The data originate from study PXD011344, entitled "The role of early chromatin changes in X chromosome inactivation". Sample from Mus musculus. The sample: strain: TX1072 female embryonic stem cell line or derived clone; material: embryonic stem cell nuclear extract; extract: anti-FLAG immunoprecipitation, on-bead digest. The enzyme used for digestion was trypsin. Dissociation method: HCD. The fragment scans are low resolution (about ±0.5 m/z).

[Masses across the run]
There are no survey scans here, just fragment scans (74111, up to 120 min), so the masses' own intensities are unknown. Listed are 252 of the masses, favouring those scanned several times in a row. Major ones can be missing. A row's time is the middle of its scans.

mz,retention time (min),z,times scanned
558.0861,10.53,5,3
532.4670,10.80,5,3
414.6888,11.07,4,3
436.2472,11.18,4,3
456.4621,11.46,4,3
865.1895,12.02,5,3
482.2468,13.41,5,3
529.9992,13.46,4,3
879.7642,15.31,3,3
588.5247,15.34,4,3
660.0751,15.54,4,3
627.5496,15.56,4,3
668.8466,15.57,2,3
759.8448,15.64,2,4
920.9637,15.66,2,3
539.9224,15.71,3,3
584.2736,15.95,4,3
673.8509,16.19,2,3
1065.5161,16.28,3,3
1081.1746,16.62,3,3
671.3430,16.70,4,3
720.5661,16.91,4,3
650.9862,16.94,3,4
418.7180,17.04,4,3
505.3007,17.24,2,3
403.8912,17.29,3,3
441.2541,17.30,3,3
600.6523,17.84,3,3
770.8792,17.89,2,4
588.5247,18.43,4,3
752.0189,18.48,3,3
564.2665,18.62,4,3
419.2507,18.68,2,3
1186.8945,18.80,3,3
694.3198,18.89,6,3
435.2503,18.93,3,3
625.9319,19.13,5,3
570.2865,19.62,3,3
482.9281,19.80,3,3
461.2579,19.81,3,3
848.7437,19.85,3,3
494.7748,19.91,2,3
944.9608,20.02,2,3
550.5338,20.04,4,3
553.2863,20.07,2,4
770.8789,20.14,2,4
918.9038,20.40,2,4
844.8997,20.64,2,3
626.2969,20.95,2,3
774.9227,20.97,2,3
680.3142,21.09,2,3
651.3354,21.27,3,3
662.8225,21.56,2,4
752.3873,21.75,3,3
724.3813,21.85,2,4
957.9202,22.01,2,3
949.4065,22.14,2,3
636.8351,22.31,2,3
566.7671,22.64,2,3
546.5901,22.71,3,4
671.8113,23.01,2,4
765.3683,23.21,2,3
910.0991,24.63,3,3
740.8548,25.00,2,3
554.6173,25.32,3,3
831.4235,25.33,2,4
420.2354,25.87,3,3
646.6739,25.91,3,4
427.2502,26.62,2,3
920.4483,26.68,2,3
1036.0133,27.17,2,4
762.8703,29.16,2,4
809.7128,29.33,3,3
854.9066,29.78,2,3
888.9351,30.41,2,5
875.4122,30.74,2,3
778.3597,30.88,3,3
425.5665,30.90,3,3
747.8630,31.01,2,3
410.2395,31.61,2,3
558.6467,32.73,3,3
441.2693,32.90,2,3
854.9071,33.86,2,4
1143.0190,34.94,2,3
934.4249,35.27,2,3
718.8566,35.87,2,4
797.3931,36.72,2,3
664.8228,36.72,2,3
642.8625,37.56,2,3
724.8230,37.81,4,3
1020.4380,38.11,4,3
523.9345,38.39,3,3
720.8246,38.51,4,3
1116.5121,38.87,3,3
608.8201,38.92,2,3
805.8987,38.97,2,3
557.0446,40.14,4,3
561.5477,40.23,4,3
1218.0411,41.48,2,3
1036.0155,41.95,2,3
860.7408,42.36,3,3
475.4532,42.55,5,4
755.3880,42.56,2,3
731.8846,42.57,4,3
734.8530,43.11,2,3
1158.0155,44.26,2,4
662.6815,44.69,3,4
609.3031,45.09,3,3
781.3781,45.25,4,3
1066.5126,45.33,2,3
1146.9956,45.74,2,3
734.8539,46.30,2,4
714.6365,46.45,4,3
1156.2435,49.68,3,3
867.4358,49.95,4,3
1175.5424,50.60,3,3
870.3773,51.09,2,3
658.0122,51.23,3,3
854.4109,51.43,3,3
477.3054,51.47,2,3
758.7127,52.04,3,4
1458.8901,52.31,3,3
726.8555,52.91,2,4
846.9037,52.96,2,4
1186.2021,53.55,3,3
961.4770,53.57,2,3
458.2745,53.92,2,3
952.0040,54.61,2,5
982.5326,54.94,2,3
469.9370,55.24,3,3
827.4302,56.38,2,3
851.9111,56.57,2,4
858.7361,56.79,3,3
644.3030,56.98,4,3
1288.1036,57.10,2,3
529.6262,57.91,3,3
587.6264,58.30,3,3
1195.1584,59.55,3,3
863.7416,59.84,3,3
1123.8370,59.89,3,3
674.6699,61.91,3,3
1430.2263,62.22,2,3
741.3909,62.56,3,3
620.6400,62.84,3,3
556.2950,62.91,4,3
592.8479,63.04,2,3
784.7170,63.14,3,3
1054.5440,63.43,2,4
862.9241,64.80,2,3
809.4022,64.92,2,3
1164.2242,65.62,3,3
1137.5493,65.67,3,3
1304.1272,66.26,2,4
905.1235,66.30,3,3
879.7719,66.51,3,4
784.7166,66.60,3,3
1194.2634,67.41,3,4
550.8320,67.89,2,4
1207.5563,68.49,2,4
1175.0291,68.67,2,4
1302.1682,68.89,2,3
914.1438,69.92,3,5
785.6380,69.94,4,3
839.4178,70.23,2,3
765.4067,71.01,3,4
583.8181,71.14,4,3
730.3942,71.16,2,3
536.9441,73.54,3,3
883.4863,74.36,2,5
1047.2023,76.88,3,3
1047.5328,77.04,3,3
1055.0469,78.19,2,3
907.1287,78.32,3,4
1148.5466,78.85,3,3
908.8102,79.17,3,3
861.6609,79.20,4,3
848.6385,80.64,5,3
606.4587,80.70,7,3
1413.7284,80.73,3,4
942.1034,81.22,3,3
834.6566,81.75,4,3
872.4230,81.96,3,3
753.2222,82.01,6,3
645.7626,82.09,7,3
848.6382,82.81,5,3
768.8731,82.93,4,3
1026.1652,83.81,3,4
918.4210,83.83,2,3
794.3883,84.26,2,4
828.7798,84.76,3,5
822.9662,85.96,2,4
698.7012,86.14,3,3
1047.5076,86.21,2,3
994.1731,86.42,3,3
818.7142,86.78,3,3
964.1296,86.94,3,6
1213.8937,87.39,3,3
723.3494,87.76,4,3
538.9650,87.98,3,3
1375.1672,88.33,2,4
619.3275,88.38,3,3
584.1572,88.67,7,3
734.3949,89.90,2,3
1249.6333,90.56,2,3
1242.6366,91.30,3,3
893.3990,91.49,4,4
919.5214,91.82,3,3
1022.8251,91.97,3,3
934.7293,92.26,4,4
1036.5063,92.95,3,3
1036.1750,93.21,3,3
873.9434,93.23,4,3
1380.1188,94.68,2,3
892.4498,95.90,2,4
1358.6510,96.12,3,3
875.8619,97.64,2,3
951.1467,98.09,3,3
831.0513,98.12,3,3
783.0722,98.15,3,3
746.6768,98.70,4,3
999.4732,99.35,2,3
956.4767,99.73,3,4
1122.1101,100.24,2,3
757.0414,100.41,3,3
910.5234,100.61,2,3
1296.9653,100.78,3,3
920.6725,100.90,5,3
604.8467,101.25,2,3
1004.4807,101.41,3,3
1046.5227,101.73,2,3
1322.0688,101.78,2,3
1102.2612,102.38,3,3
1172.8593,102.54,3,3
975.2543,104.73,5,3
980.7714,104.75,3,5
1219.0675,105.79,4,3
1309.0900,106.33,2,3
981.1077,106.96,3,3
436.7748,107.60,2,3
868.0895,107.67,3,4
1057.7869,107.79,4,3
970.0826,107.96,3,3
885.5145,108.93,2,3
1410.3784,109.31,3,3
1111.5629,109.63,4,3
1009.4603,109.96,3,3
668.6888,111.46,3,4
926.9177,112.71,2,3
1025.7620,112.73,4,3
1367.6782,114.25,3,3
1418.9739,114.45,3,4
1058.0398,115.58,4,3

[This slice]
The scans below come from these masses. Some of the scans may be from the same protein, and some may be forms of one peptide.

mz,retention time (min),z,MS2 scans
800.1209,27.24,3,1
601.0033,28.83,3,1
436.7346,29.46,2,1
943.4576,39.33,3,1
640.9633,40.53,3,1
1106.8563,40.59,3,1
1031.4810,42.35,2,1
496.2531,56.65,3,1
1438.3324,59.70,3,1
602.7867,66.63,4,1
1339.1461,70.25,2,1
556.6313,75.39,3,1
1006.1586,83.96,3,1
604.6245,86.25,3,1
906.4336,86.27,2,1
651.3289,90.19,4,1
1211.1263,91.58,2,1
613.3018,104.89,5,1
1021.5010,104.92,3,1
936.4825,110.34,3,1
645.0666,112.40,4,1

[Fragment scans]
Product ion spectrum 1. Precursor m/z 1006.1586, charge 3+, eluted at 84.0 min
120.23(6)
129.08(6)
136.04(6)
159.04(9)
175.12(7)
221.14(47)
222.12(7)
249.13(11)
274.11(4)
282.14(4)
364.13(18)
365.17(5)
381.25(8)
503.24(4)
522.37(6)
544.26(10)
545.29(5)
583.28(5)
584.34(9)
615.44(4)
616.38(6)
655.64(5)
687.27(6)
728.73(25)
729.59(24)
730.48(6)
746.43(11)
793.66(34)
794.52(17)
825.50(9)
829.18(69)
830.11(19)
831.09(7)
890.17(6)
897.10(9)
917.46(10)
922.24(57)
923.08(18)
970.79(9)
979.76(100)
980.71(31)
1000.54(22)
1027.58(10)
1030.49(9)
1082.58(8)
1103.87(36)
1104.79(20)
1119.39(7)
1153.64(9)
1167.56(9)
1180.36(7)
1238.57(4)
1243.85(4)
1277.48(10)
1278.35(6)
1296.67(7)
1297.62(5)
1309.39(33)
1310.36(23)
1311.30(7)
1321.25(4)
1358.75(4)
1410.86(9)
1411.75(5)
Assignment: RQWQGIEAIFEAYQEHIEEQNLER
Certainty: 0.90
Alternative assignments: none
Annotated peaks: 120.23 = Imm-F | 129.08 = a1 | 136.04 = Imm-Y | 159.04 = Imm-W | 175.12 = y1 | 584.34 = y9 2+ | 615.44 = b10 2+ | 917.46 = y7 | 1000.54 = precursor-H2O 3+ | 1030.49 = y8 | 1082.58 = b9 | 1167.56 = y9 | 1243.85 = b20 2+ | 1296.67 = y10 | 1297.62 = y10 isotope | 1358.75 = b11

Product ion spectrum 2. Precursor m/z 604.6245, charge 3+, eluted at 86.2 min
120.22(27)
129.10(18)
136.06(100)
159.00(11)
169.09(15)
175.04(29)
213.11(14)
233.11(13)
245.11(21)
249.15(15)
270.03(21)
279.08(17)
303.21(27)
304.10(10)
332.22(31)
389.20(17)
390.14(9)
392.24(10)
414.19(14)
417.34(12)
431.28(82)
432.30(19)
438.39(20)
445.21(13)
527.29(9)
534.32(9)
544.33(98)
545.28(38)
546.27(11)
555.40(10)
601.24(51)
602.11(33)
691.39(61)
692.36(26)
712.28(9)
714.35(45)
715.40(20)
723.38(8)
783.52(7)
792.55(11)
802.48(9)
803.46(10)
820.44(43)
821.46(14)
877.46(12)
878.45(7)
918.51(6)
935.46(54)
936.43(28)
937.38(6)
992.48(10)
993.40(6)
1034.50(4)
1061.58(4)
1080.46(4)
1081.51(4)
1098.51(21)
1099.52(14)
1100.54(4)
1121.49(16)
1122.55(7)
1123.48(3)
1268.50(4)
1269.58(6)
Assignment: GPDPAYIYDEFLQQR
Certainty: 0.99
Alternative assignments: none
Annotated peaks: 120.22 = Imm-F | 136.06 = Imm-Y | 175.04 = y1 | 270.03 = b3 | 303.21 = y2 | 414.19 = y3-NH3 | 431.28 = y3 | 432.30 = y3 isotope | 527.29 = y4-NH3 | 544.33 = y4 | 545.28 = y4 isotope | 601.24 = b6 | 691.39 = y5 | 692.36 = y5 isotope | 714.35 = b7 | 715.40 = b7 isotope | 723.38 = y11 2+ | 802.48 = y6-H2O | 803.46 = y6-NH3 | 820.44 = y6 | 821.46 = y6 isotope | 877.46 = b8 | 918.51 = y7-NH3 | 935.46 = y7 | 936.43 = y7 isotope | 992.48 = b9 | 993.40 = b9 isotope | 1080.46 = y8-H2O | 1081.51 = y8-NH3 | 1098.51 = y8 | 1099.52 = y8 isotope | 1121.49 = b10 | 1122.55 = b10 isotope | 1268.50 = b11

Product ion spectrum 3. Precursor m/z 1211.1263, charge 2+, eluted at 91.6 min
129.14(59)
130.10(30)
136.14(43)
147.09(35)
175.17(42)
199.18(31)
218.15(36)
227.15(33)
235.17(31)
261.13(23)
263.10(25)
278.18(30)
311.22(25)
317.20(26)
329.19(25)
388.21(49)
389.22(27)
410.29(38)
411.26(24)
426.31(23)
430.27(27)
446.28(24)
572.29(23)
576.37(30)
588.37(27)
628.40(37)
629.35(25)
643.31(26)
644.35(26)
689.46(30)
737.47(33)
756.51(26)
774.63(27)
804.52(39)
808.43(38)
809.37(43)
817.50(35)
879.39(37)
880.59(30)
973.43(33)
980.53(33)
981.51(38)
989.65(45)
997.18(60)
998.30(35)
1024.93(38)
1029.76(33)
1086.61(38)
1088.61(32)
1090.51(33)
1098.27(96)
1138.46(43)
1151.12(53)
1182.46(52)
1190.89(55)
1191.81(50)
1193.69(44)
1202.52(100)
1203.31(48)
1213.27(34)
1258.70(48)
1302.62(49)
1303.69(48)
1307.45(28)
Assignment: LLSDFLDSEVSELRTGAAEGLAK
Certainty: 0.99
Alternative assignments: none
Annotated peaks: 129.14 = y1-H2O | 147.09 = y1 | 199.18 = a2 | 218.15 = y2 | 227.15 = b2 | 388.21 = y4 | 576.37 = b5 | 588.37 = y6 | 689.46 = b6 | 804.52 = b7 | 809.37 = y16 2+ | 817.50 = y9 | 973.43 = y10 | 997.18 = y19 2+ | 1086.61 = y11 | 1098.27 = y21 2+ | 1202.52 = precursor-H2O 2+ | 1302.62 = y13 | 1303.69 = y13 isotope

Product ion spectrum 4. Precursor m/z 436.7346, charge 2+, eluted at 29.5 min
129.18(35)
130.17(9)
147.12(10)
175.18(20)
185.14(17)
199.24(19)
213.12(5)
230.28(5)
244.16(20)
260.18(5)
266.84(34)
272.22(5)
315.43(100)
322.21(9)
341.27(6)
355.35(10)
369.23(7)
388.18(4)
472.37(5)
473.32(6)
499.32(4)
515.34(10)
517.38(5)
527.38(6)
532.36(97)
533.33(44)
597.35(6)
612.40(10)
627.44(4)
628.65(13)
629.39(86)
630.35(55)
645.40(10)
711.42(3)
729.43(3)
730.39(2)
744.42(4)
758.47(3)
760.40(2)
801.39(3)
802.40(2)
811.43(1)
Assignment: AGDPPLFR
Certainty: 0.99
Alternative assignments: none
Annotated peaks: 129.18 = b2 | 175.18 = y1 | 244.16 = b3 | 266.84 = y4 2+ | 315.43 = y5 2+ | 322.21 = y2 | 341.27 = b4 | 515.34 = y4-NH3 | 532.36 = y4 | 533.33 = y4 isotope | 612.40 = y5-NH3 | 629.39 = y5 | 744.42 = y6 | 801.39 = y7

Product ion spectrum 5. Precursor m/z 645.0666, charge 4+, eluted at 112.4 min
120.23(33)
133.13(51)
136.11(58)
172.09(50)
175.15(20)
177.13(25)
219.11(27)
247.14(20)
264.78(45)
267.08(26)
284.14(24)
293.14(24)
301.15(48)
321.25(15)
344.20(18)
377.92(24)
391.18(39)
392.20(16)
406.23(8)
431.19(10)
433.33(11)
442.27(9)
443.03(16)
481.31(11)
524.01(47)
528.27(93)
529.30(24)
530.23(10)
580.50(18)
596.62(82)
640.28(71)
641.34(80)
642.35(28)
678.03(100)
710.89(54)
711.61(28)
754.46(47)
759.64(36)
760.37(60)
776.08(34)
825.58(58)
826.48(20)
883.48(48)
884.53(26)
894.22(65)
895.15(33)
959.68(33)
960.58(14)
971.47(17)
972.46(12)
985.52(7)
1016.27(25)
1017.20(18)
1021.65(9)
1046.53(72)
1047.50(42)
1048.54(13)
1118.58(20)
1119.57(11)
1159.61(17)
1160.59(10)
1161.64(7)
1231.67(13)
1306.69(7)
Assignment: NGEFVLMHVDEFIYELLHSER
Certainty: 0.99
Alternative assignments: none
Annotated peaks: 120.23 = Imm-F | 136.11 = Imm-Y | 172.09 = b2 | 175.15 = y1 | 264.78 = y4 2+ | 284.14 = b3-NH3 | 301.15 = b3 | 321.25 = y5 2+ | 377.92 = y6 2+ | 391.18 = y3 | 431.19 = b4-NH3 | 442.27 = y7 2+ | 524.01 = y8 2+ | 528.27 = y4 | 580.50 = y9 2+ | 596.62 = y14 3+ | 641.34 = y5 | 678.03 = y16 3+ | 710.89 = y17 3+ | 754.46 = y6 | 776.08 = y12 2+ | 825.58 = y13 2+ | 883.48 = y7 | 884.53 = y7 isotope | 894.22 = y14 2+ | 959.68 = y15 2+ | 1016.27 = y16 2+ | 1046.53 = y8 | 1047.50 = y8 isotope | 1159.61 = y9 | 1160.59 = y9 isotope | 1306.69 = y10

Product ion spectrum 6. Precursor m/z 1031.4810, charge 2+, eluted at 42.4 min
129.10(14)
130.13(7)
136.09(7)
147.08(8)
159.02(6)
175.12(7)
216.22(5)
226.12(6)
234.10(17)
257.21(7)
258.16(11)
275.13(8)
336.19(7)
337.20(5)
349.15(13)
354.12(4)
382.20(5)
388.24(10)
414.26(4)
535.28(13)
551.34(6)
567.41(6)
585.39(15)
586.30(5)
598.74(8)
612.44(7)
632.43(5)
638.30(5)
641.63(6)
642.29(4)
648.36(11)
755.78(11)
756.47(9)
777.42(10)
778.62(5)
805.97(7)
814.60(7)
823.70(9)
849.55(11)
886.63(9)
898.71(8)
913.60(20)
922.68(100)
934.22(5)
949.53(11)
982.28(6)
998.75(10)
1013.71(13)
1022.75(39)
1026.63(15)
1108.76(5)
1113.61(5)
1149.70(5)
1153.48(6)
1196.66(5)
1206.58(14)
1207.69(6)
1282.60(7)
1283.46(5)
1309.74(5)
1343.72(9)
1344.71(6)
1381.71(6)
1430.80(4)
Assignment: SMPTSQSHGSLTAELWDSK
Certainty: 0.99
Alternative assignments: none
Annotated peaks: 129.10 = y1-H2O | 147.08 = y1 | 159.02 = Imm-W | 216.22 = y2-H2O | 234.10 = y2 | 349.15 = y3 | 535.28 = y4 | 632.43 = b6 | 648.36 = y5 | 777.42 = y6 | 823.70 = y15 2+ | 913.60 = y17-H2O 2+ or b9 | 922.68 = y17 2+ | 949.53 = y8 | 1022.75 = precursor-H2O 2+ | 1113.61 = b11 | 1149.70 = y10 | 1196.66 = b12-H2O | 1206.58 = y11 | 1207.69 = y11 isotope | 1343.72 = y12 | 1344.71 = y12 isotope | 1430.80 = y13

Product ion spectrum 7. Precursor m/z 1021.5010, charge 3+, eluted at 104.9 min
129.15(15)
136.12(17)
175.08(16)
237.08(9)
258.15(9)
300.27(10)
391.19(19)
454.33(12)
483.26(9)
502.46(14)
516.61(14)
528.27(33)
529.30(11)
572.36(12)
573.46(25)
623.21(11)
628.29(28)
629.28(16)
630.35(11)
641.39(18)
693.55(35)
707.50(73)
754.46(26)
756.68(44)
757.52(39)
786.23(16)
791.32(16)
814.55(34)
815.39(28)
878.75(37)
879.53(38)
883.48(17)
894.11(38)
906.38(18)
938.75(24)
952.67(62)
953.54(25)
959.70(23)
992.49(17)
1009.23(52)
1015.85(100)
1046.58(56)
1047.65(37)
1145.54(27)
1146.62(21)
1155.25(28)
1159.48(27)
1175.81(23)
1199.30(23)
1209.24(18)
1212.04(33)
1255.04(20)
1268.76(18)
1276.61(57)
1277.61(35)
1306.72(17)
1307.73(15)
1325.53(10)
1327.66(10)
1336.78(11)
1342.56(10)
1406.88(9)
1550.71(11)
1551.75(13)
Relative to scan 5, the neutral mass is about 485.24 Da heavier. Shared peaks include scan 5's y5, y6, y7, y8, y9, y10, y14 2+ and y15 2+. Moved by the same mass: that scan's b3 to 786.23 (b7 here).
Assignment: SQNRNGEFVLMHVDEFIYELLHSER
Certainty: 0.99
Alternative assignments: none
Annotated peaks: 136.12 = Imm-Y | 175.08 = y1 | 391.19 = y3 | 528.27 = y4 | 529.30 = y4 isotope | 573.46 = b10 2+ | 641.39 = y5 | 707.50 = b12 2+ | 754.46 = y6 | 756.68 = b13 2+ | 786.23 = b7 | 814.55 = b14 2+ | 878.75 = b15 2+ | 883.48 = y7 | 894.11 = y14 2+ | 952.67 = b16 2+ | 959.70 = y15 2+ | 992.49 = y24 3+ | 1009.23 = b17 2+ | 1046.58 = y8 | 1047.65 = y8 isotope | 1145.54 = b10 | 1146.62 = b10 isotope | 1155.25 = b19 2+ | 1159.48 = y9 | 1212.04 = b20 2+ | 1276.61 = b11 | 1277.61 = b11 isotope | 1306.72 = y10 | 1307.73 = y10 isotope | 1327.66 = b22-H2O 2+ | 1336.78 = b22 2+ | 1550.71 = y12 | 1551.75 = y12 isotope

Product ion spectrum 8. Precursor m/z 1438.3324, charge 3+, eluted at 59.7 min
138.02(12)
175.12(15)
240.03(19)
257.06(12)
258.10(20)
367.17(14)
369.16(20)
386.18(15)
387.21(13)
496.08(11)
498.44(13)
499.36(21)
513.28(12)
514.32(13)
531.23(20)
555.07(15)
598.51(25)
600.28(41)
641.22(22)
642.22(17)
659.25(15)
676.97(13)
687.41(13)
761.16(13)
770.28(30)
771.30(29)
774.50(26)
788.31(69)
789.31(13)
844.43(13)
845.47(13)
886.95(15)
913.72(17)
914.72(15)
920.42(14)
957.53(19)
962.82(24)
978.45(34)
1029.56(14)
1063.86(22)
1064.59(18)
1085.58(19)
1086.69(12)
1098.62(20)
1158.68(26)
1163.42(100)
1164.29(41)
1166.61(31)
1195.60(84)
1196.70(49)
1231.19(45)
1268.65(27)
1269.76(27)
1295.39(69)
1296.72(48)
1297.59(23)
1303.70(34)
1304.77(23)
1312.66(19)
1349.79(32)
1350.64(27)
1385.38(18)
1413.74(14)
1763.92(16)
Assignment: EGSEQQEPEATVEEAGSQTPGSEKPQGMFAPPQVSSPVQEK selected as M+1
Certainty: 0.90
Alternative assignments: none
Annotated peaks: 258.10 = y2-H2O | 513.28 = b5-H2O | 531.23 = b5 | 598.51 = y11 2+ | 600.28 = y5 | 641.22 = b6-H2O | 659.25 = b6 | 687.41 = y6 | 770.28 = b7-H2O | 774.50 = y7 | 788.31 = b7 | 789.31 = b7 isotope | 978.45 = y18 2+ | 1085.58 = b10 | 1086.69 = b10 isotope | 1098.62 = y10 | 1163.42 = y22 2+ | 1195.60 = y11 | 1196.70 = y11 isotope | 1268.65 = y24-H2O 2+ or b12-NH3 | 1349.79 = y26 2+ | 1385.38 = y27 2+ | 1413.74 = y13

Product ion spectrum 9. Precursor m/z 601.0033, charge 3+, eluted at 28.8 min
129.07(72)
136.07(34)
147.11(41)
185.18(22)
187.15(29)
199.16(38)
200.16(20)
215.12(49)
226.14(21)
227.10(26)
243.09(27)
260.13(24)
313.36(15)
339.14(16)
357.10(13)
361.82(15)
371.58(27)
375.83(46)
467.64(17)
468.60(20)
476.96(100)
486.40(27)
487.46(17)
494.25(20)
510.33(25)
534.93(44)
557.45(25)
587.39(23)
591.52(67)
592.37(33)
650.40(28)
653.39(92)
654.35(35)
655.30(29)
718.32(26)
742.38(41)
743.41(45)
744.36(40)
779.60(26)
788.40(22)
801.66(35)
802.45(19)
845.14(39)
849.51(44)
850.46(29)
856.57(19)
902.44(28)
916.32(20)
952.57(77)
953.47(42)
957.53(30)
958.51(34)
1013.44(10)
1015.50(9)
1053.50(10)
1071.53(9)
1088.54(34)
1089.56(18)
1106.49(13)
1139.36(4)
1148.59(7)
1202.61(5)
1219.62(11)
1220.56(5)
Assignment: GAAPKDIPVPLSHSINGK
Certainty: 0.99
Alternative assignments: none
Annotated peaks: 129.07 = b2 | 147.11 = y1 | 187.15 = y2-NH3 | 375.83 = b8 2+ | 476.96 = y9 2+ | 534.93 = y15 3+ | 653.39 = b7 | 654.35 = b7 isotope | 742.38 = y7 | 801.66 = y15 2+ | 849.51 = b9 | 850.46 = b9 isotope | 952.57 = y9 | 953.47 = y9 isotope | 1148.59 = y11

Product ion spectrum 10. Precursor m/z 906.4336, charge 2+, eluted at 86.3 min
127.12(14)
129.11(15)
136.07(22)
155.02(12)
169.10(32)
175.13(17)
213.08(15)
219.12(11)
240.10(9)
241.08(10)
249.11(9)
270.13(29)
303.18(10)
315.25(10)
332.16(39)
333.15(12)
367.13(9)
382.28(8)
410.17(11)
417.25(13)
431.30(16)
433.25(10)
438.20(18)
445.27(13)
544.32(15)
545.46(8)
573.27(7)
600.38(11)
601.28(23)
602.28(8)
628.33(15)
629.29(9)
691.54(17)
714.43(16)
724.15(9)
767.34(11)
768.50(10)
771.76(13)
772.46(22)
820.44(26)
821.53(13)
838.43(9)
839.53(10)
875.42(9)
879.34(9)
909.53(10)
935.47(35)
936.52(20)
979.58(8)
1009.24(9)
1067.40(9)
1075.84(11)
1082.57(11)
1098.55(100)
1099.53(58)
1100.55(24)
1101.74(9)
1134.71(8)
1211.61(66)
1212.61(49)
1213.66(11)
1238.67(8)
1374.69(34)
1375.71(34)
The same neutral mass as scan 2, in a different charge state and at about the same time. Shared peaks include scan 2's y1, y2, y3, y4, y5, y6, y7 and y8.
Assignment: GPDPAYIYDEFLQQR
Certainty: 0.99
Alternative assignments: none
Annotated peaks: 127.12 = a2 | 136.07 = Imm-Y | 155.02 = b2 | 175.13 = y1 | 270.13 = b3 | 303.18 = y2 | 367.13 = b4 | 410.17 = a5 | 431.30 = y3 | 438.20 = b5 | 544.32 = y4 | 573.27 = a6 | 601.28 = b6 | 602.28 = b6 isotope | 691.54 = y5 | 714.43 = b7 | 820.44 = y6 | 821.53 = y6 isotope | 935.47 = y7 | 936.52 = y7 isotope | 1098.55 = y8 | 1099.53 = y8 isotope | 1211.61 = y9 | 1212.61 = y9 isotope | 1374.69 = y10 | 1375.71 = y10 isotope

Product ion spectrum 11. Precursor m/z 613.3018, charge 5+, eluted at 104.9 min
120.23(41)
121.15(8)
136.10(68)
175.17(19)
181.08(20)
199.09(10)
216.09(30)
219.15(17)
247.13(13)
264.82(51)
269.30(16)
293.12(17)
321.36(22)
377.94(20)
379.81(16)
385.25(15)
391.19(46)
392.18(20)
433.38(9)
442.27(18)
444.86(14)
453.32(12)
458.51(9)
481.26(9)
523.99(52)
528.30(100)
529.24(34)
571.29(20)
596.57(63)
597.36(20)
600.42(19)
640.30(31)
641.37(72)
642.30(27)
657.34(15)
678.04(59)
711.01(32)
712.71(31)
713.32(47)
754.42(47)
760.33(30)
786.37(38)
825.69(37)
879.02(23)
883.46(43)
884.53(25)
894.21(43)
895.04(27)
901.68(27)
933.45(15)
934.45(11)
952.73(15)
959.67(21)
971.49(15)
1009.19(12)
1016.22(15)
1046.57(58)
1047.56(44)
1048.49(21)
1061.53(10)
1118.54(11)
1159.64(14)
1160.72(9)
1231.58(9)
Same neutral mass as scan 7, in a different charge state and at about the same time. The peaks in common include that scan's y4, y5, y6, y7, y8, y9, y14 2+ and y15 2+.
Assignment: SQNRNGEFVLMHVDEFIYELLHSER
Certainty: 0.99
Alternative assignments: none
Annotated peaks: 120.23 = Imm-F | 136.10 = Imm-Y | 175.17 = y1 | 199.09 = b2-NH3 | 216.09 = b2 | 264.82 = y4 2+ | 321.36 = y5 2+ | 377.94 = y6 2+ | 391.19 = y3 | 442.27 = y7 2+ | 523.99 = y8 2+ | 528.30 = y4 | 529.24 = y4 isotope | 596.57 = y14 3+ | 600.42 = b5 | 640.30 = y15 3+ or b6-NH3 | 641.37 = y5 | 642.30 = y5 isotope | 657.34 = b6 | 678.04 = y16 3+ | 711.01 = y17 3+ | 754.42 = y6 | 786.37 = b7 | 825.69 = y13 2+ | 879.02 = b15 2+ | 883.46 = y7 | 884.53 = y7 isotope | 894.21 = y14 2+ | 933.45 = b8 | 934.45 = b8 isotope | 952.73 = b16 2+ | 959.67 = y15 2+ | 1009.19 = b17 2+ | 1016.22 = y16 2+ | 1046.57 = y8 | 1047.56 = y8 isotope | 1159.64 = y9 | 1160.72 = y9 isotope

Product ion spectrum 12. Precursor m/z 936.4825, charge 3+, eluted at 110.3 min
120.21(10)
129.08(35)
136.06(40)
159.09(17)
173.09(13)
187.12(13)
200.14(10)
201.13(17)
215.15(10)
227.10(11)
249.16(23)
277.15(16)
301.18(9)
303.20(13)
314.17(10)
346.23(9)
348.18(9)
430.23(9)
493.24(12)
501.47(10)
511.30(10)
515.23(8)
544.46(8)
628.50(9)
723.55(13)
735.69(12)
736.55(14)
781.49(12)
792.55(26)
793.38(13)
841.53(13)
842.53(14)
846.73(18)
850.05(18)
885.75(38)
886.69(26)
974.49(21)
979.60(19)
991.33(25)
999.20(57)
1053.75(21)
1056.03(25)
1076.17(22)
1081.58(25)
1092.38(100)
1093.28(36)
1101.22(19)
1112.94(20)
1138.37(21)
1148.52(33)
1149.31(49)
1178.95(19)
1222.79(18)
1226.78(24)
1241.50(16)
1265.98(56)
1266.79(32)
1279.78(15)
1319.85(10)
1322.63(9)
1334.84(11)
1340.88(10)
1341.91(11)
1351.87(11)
Assignment: YISFLWQVADLGSSLNMPPLRDGAR selected as M+1
Certainty: 0.30
Alternative assignments: YISFLWQ[Deamidated]VADLGSSLNMPPLRDGAR (0.05)
Annotated peaks (best match): 120.21 = Imm-F | 136.06 = Imm-Y | 159.09 = Imm-W | 249.16 = a2 | 277.15 = b2 | 303.20 = y3 | 346.23 = b3-H2O | 493.24 = b4-H2O | 511.30 = b4 | 792.55 = y15 2+ or b6-H2O | 850.05 = y16 2+ | 885.75 = y17 2+ | 999.20 = y19 2+ | 1092.38 = y20 2+ | 1148.52 = y21 2+ | 1265.98 = y23 2+ | 1322.63 = y24 2+

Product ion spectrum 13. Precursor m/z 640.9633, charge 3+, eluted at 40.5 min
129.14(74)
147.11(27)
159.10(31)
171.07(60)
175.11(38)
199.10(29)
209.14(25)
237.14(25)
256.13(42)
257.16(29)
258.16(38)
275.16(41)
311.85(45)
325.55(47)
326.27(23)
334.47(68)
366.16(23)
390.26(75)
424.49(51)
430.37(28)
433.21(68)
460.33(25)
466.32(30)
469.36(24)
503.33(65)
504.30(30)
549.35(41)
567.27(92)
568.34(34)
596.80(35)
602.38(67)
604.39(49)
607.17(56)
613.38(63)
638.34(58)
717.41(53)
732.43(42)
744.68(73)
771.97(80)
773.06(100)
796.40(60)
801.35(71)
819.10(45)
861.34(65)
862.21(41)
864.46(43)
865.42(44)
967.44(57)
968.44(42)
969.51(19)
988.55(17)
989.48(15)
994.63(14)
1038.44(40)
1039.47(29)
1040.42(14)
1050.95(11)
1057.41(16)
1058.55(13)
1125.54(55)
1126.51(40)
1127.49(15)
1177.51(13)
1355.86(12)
Assignment: HVDTNTQSACFDVIDQK
Certainty: 0.99
Alternative assignments: none
Annotated peaks: 129.14 = y1-H2O | 147.11 = y1 | 209.14 = a2 | 237.14 = b2 | 275.16 = y2 | 390.26 = y3 | 503.33 = y4 | 567.27 = b5 | 568.34 = b5 isotope | 602.38 = y5 | 717.41 = y6 | 796.40 = b7 | 864.46 = y7 | 967.44 = y8 | 968.44 = y8 isotope | 1038.44 = y9 | 1057.41 = b10 | 1058.55 = b10 isotope | 1125.54 = y10 | 1126.51 = y10 isotope

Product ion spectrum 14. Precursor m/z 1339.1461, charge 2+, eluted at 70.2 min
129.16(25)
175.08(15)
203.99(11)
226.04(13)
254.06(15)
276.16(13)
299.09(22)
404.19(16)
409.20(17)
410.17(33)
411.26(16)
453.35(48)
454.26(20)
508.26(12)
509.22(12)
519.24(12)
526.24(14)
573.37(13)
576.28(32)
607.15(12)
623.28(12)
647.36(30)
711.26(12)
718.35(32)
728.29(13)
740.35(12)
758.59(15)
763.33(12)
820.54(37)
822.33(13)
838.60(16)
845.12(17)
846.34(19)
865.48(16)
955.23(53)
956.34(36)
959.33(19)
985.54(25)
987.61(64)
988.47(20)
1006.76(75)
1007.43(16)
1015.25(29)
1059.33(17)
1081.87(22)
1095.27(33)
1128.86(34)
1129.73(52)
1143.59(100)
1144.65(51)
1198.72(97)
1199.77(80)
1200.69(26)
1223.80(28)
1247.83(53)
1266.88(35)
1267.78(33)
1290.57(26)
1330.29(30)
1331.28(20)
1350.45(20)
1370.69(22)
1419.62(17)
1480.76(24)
Assignment: QGIQVNSQFQQEFPSLQAAGDQEK
Certainty: 0.99
Alternative assignments: none
Annotated peaks: 129.16 = y1-H2O | 276.16 = y2 | 299.09 = b3 | 404.19 = y3 | 409.20 = b4-H2O | 410.17 = b4-NH3 | 508.26 = b5-H2O | 519.24 = y4 | 526.24 = b5 | 576.28 = y5 | 623.28 = b6-NH3 | 647.36 = y6 | 718.35 = y7 | 838.60 = y15 2+ | 846.34 = y8 | 985.54 = b9-NH3 | 1143.59 = y11 | 1144.65 = y11 isotope | 1290.57 = y12 | 1330.29 = precursor-H2O 2+ | 1370.69 = b12-NH3 | 1419.62 = y13

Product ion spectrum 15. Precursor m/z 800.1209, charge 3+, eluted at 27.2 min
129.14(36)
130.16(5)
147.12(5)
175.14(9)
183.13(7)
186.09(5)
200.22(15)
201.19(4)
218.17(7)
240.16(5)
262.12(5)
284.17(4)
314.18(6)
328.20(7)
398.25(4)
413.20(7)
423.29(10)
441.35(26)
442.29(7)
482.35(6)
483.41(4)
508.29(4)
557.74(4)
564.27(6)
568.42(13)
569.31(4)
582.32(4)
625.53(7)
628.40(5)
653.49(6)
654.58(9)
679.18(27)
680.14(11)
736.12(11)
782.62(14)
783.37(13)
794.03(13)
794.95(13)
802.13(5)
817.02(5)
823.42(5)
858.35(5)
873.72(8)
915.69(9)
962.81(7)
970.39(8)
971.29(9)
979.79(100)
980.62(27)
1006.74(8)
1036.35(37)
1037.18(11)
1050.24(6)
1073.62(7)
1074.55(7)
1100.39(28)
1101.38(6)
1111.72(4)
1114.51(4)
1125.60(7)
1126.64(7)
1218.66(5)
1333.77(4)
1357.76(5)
Assignment: AQKLPDLSLVENKEHKPGPIGK
Certainty: 0.99
Alternative assignments: none
Annotated peaks: 129.14 = y1-H2O | 147.12 = y1 | 183.13 = b2-NH3 | 200.22 = b2 | 328.20 = b3 | 423.29 = b4-H2O | 441.35 = b4 | 442.29 = b4 isotope | 568.42 = y6 | 569.31 = y6 isotope | 653.49 = b6 | 783.37 = b14 2+ | 817.02 = y15 2+ | 873.72 = y16 2+ | 962.81 = y9 | 979.79 = y18 2+ | 1036.35 = y19 2+ | 1073.62 = y10-NH3 | 1100.39 = y20 2+ | 1126.64 = b21 2+ | 1333.77 = y12

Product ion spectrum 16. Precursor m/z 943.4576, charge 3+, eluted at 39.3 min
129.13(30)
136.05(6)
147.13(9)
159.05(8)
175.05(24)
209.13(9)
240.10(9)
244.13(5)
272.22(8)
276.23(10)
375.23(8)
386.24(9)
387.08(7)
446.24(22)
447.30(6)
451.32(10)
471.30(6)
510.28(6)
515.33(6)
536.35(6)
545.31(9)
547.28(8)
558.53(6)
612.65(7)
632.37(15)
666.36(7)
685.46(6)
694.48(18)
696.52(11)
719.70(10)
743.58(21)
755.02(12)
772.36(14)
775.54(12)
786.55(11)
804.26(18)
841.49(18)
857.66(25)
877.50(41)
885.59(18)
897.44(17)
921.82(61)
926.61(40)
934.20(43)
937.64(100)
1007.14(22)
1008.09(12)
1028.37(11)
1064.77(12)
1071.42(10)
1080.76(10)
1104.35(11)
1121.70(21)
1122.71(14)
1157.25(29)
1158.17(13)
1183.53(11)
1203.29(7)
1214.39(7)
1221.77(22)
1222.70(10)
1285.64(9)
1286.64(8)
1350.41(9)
Assignment: KEKEANDENYGPGPSLRPPNVACWR selected as M+1
Certainty: 0.95
Alternative assignments: none
Annotated peaks: 136.05 = Imm-Y | 159.05 = Imm-W | 175.05 = y1 | 240.10 = b2-H2O | 386.24 = b3 | 446.24 = y3-H2O | 447.30 = y3-H2O isotope | 515.33 = b4 | 536.35 = y15 3+ | 775.54 = y14 2+ | 804.26 = y15 2+ | 857.66 = y23 3+ | 885.59 = y16 2+ | 926.61 = b8-H2O | 1007.14 = y18 2+ | 1064.77 = y19 2+ | 1121.70 = y20 2+ | 1157.25 = y21 2+ | 1221.77 = y22 2+ | 1285.64 = y23 2+ | 1350.41 = y24 2+

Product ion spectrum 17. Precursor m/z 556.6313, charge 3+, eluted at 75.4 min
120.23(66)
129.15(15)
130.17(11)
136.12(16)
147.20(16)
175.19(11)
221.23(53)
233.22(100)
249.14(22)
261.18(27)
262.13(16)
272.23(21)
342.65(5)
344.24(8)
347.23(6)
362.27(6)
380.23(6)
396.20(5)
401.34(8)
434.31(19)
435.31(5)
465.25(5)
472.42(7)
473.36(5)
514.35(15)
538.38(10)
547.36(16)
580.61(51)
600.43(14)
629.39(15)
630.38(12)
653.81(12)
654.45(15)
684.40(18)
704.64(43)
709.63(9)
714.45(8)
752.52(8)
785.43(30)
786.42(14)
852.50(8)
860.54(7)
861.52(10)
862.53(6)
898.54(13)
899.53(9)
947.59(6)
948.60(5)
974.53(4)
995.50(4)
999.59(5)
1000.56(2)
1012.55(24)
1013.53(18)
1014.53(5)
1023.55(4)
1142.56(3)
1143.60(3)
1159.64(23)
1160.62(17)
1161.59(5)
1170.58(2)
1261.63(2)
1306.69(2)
Assignment: FLTFFNLTHISAEK
Certainty: 0.99
Alternative assignments: none
Annotated peaks: 120.23 = Imm-F | 129.15 = y1-H2O | 147.20 = y1 | 233.22 = a2 | 261.18 = b2 | 342.65 = y6 2+ | 344.24 = b3-H2O | 347.23 = y3 | 362.27 = b3 | 434.31 = y4 | 435.31 = y4 isotope | 547.36 = y5 | 580.61 = y10 2+ | 653.81 = y11 2+ | 684.40 = y6 | 704.64 = y12 2+ | 785.43 = y7 | 786.42 = y7 isotope | 898.54 = y8 | 899.53 = y8 isotope | 995.50 = y9-NH3 | 1012.55 = y9 | 1013.53 = y9 isotope | 1159.64 = y10 | 1160.62 = y10 isotope | 1306.69 = y11

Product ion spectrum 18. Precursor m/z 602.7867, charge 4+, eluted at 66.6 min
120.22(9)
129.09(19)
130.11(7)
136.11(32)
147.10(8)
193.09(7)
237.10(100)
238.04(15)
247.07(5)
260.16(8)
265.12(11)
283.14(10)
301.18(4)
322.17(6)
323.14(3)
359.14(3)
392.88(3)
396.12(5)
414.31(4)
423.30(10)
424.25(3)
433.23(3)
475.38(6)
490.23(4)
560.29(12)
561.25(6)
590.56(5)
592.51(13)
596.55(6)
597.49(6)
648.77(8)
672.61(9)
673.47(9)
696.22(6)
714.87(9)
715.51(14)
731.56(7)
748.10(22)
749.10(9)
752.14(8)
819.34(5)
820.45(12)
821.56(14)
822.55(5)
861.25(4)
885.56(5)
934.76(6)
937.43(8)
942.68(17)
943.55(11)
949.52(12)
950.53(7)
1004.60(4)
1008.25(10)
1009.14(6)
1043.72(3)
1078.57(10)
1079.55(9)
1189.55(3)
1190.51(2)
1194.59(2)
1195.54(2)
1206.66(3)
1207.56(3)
Assignment: TYGAMDDKTAFQEEFIHYLK selected as M+1
Certainty: 0.85
Alternative assignments: TYGAMDDKTAFQ[Deamidated]EEFIHYLK (0.05)
Either deamidation, or the instrument picked a heavier isotope.
Annotated peaks (best match): 120.22 = Imm-F | 129.09 = y1-H2O | 136.11 = Imm-Y | 147.10 = y1 | 237.10 = a2 | 247.07 = b2-H2O | 260.16 = y2 | 265.12 = b2 | 322.17 = b3 | 423.30 = y3 | 424.25 = y3 isotope | 475.38 = y7 2+ | 560.29 = y4 | 592.51 = b11-H2O 2+ | 672.61 = y16 3+ | 820.45 = y6 | 942.68 = y15 2+ | 949.52 = y7 | 950.53 = y7 isotope | 1008.25 = y16 2+ | 1043.72 = y17 2+ | 1078.57 = y8 | 1079.55 = y8 isotope | 1189.55 = y9-NH3 | 1190.51 = y9-NH3 isotope | 1206.66 = y9 | 1207.56 = y9 isotope

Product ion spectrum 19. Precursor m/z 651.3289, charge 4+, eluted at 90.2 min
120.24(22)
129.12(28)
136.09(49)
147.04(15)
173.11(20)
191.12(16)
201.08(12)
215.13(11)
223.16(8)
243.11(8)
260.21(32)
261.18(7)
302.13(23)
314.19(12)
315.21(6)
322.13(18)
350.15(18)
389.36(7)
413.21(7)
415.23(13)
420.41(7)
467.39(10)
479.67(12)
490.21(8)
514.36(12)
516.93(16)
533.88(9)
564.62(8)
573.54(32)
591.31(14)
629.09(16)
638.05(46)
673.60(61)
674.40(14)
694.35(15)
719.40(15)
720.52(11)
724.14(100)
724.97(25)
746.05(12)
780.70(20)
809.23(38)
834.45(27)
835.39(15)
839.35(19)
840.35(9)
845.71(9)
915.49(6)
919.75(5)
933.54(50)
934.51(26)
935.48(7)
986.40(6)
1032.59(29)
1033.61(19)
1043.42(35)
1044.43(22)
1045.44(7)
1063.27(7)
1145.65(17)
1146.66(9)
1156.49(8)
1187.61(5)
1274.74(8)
Assignment: YWKEECFGLTAELVVDKAMELK
Certainty: 0.99
Alternative assignments: none
Annotated peaks: 129.12 = y1-H2O | 136.09 = Imm-Y | 147.04 = y1 | 243.11 = y2-NH3 | 260.21 = y2 | 322.13 = a2 | 350.15 = b2 | 389.36 = y3 | 420.41 = b6 2+ | 467.39 = y8 2+ | 516.93 = y9 2+ | 573.54 = y10 2+ | 591.31 = y5 | 629.09 = y11-H2O 2+ or b10 2+ | 638.05 = y11 2+ | 673.60 = y12 2+ | 719.40 = y6 | 724.14 = y13 2+ | 780.70 = y14 2+ | 809.23 = y15 2+ | 834.45 = y7 | 839.35 = b6 | 840.35 = b6 isotope | 915.49 = y8-H2O | 933.54 = y8 | 934.51 = y8 isotope | 986.40 = b7 | 1032.59 = y9 | 1033.61 = y9 isotope | 1043.42 = b8 | 1044.43 = b8 isotope | 1063.27 = y19 2+ | 1145.65 = y10 | 1146.66 = y10 isotope | 1156.49 = b9 | 1274.74 = y11

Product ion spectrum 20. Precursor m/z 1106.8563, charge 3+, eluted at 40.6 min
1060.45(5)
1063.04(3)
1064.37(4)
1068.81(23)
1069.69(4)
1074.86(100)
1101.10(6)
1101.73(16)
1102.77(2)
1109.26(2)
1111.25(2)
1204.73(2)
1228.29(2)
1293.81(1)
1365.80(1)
Assignment: MDRYKDNFTAAGYTTLEAVVHMSQDDLAR
Certainty: 0.30
Alternative assignments: none
Annotated peaks: 1074.86 = y20 2+ or b19 2+ | 1101.10 = precursor-H2O 3+

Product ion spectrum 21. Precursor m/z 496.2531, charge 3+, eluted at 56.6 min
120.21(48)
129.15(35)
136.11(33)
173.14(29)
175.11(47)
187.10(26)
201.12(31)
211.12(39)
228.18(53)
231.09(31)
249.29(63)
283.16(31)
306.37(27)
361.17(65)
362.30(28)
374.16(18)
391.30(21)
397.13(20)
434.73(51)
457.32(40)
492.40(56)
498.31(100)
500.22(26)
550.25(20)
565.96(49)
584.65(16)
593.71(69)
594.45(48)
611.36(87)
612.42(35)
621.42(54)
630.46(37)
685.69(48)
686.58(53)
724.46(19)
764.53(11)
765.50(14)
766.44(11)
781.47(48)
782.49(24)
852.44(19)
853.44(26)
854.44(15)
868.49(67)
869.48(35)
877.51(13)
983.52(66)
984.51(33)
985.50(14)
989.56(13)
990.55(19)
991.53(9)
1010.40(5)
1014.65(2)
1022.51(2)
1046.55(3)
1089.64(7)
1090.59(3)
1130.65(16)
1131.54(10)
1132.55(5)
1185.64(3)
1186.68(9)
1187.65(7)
Assignment: VQEFDSGLLHWR
Certainty: 0.99
Alternative assignments: none
Annotated peaks: 120.21 = Imm-F | 175.11 = y1 | 211.12 = b2-NH3 | 228.18 = b2 | 306.37 = y4 2+ | 361.17 = y2 | 391.30 = y6 2+ | 434.73 = y7 2+ | 492.40 = y8 2+ | 498.31 = y3 | 565.96 = y9 2+ | 611.36 = y4 | 612.42 = y4 isotope | 630.46 = y10 2+ | 724.46 = y5 | 781.47 = y6 | 782.49 = y6 isotope | 868.49 = y7 | 869.48 = y7 isotope | 983.52 = y8 | 984.51 = y8 isotope | 989.56 = b9 | 1130.65 = y9 | 1131.54 = y9 isotope

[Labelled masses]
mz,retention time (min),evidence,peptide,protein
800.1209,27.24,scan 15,AQKLPDLSLVENKEHKPGPIGK,Prrc2c
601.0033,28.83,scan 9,GAAPKDIPVPLSHSINGK,Gse1
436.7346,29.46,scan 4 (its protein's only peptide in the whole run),AGDPPLFR,Nhsl1 (rests on one peptide)
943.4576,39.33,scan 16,KEKEANDENYGPGPSLRPPNVACWR selected as M+1,Prrc2c
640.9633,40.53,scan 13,HVDTNTQSACFDVIDQK,Prrc2c
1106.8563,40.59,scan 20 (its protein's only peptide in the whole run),MDRYKDNFTAAGYTTLEAVVHMSQDDLAR (only a guess),"Epha4, if the peptide is right (rests on one peptide)"
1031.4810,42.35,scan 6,SMPTSQSHGSLTAELWDSK,Prrc2c
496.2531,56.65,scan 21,VQEFDSGLLHWR,Arid1a
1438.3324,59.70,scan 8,EGSEQQEPEATVEEAGSQTPGSEKPQGMFAPPQVSSPVQEK selected as M+1,-
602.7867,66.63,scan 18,TYGAMDDKTAFQEEFIHYLK selected as M+1,Ncapg
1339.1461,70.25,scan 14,QGIQVNSQFQQEFPSLQAAGDQEK,a variant or close relative of Prrc2c
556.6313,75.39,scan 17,FLTFFNLTHISAEK,Gse1
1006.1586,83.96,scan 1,RQWQGIEAIFEAYQEHIEEQNLER,Gse1
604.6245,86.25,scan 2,GPDPAYIYDEFLQQR,Gse1
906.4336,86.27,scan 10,GPDPAYIYDEFLQQR,Gse1
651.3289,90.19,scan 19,YWKEECFGLTAELVVDKAMELK,Prpf38a
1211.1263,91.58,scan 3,LLSDFLDSEVSELRTGAAEGLAK,Ncapg
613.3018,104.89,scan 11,SQNRNGEFVLMHVDEFIYELLHSER,Prpf38a
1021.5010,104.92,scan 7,SQNRNGEFVLMHVDEFIYELLHSER,Prpf38a
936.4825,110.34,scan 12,YISFLWQVADLGSSLNMPPLRDGAR selected as M+1 (only a guess),"Usp9x, if the peptide is right"
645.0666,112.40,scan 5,NGEFVLMHVDEFIYELLHSER,Prpf38a

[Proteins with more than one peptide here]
- Scans 1, 2, 9, 10 and 17: 4 peptides of Genetic suppressor element 1 (Gse1, Q3U3C9). These scans cover residues 719-733, 866-879, 992-1009 and 1117-1140 of its 1213 residues.
- Scans 3 and 18: 2 peptides of Non-SMC condensin I complex, subunit G (Ncapg, E9PWG6). These scans cover residues 34-53 and 693-715 of its 1004 residues.
- Scans 5, 7, 11 and 19: 3 peptides of Pre-mRNA-splicing factor 38A (Prpf38a, Q4FK66). These scans cover residues 34-55 and 132-156 of its 312 residues.
- Scans 6, 13, 14, 15 and 16: 5 peptides of Protein PRRC2C (Prrc2c, Q3TLH4) or of its close relatives.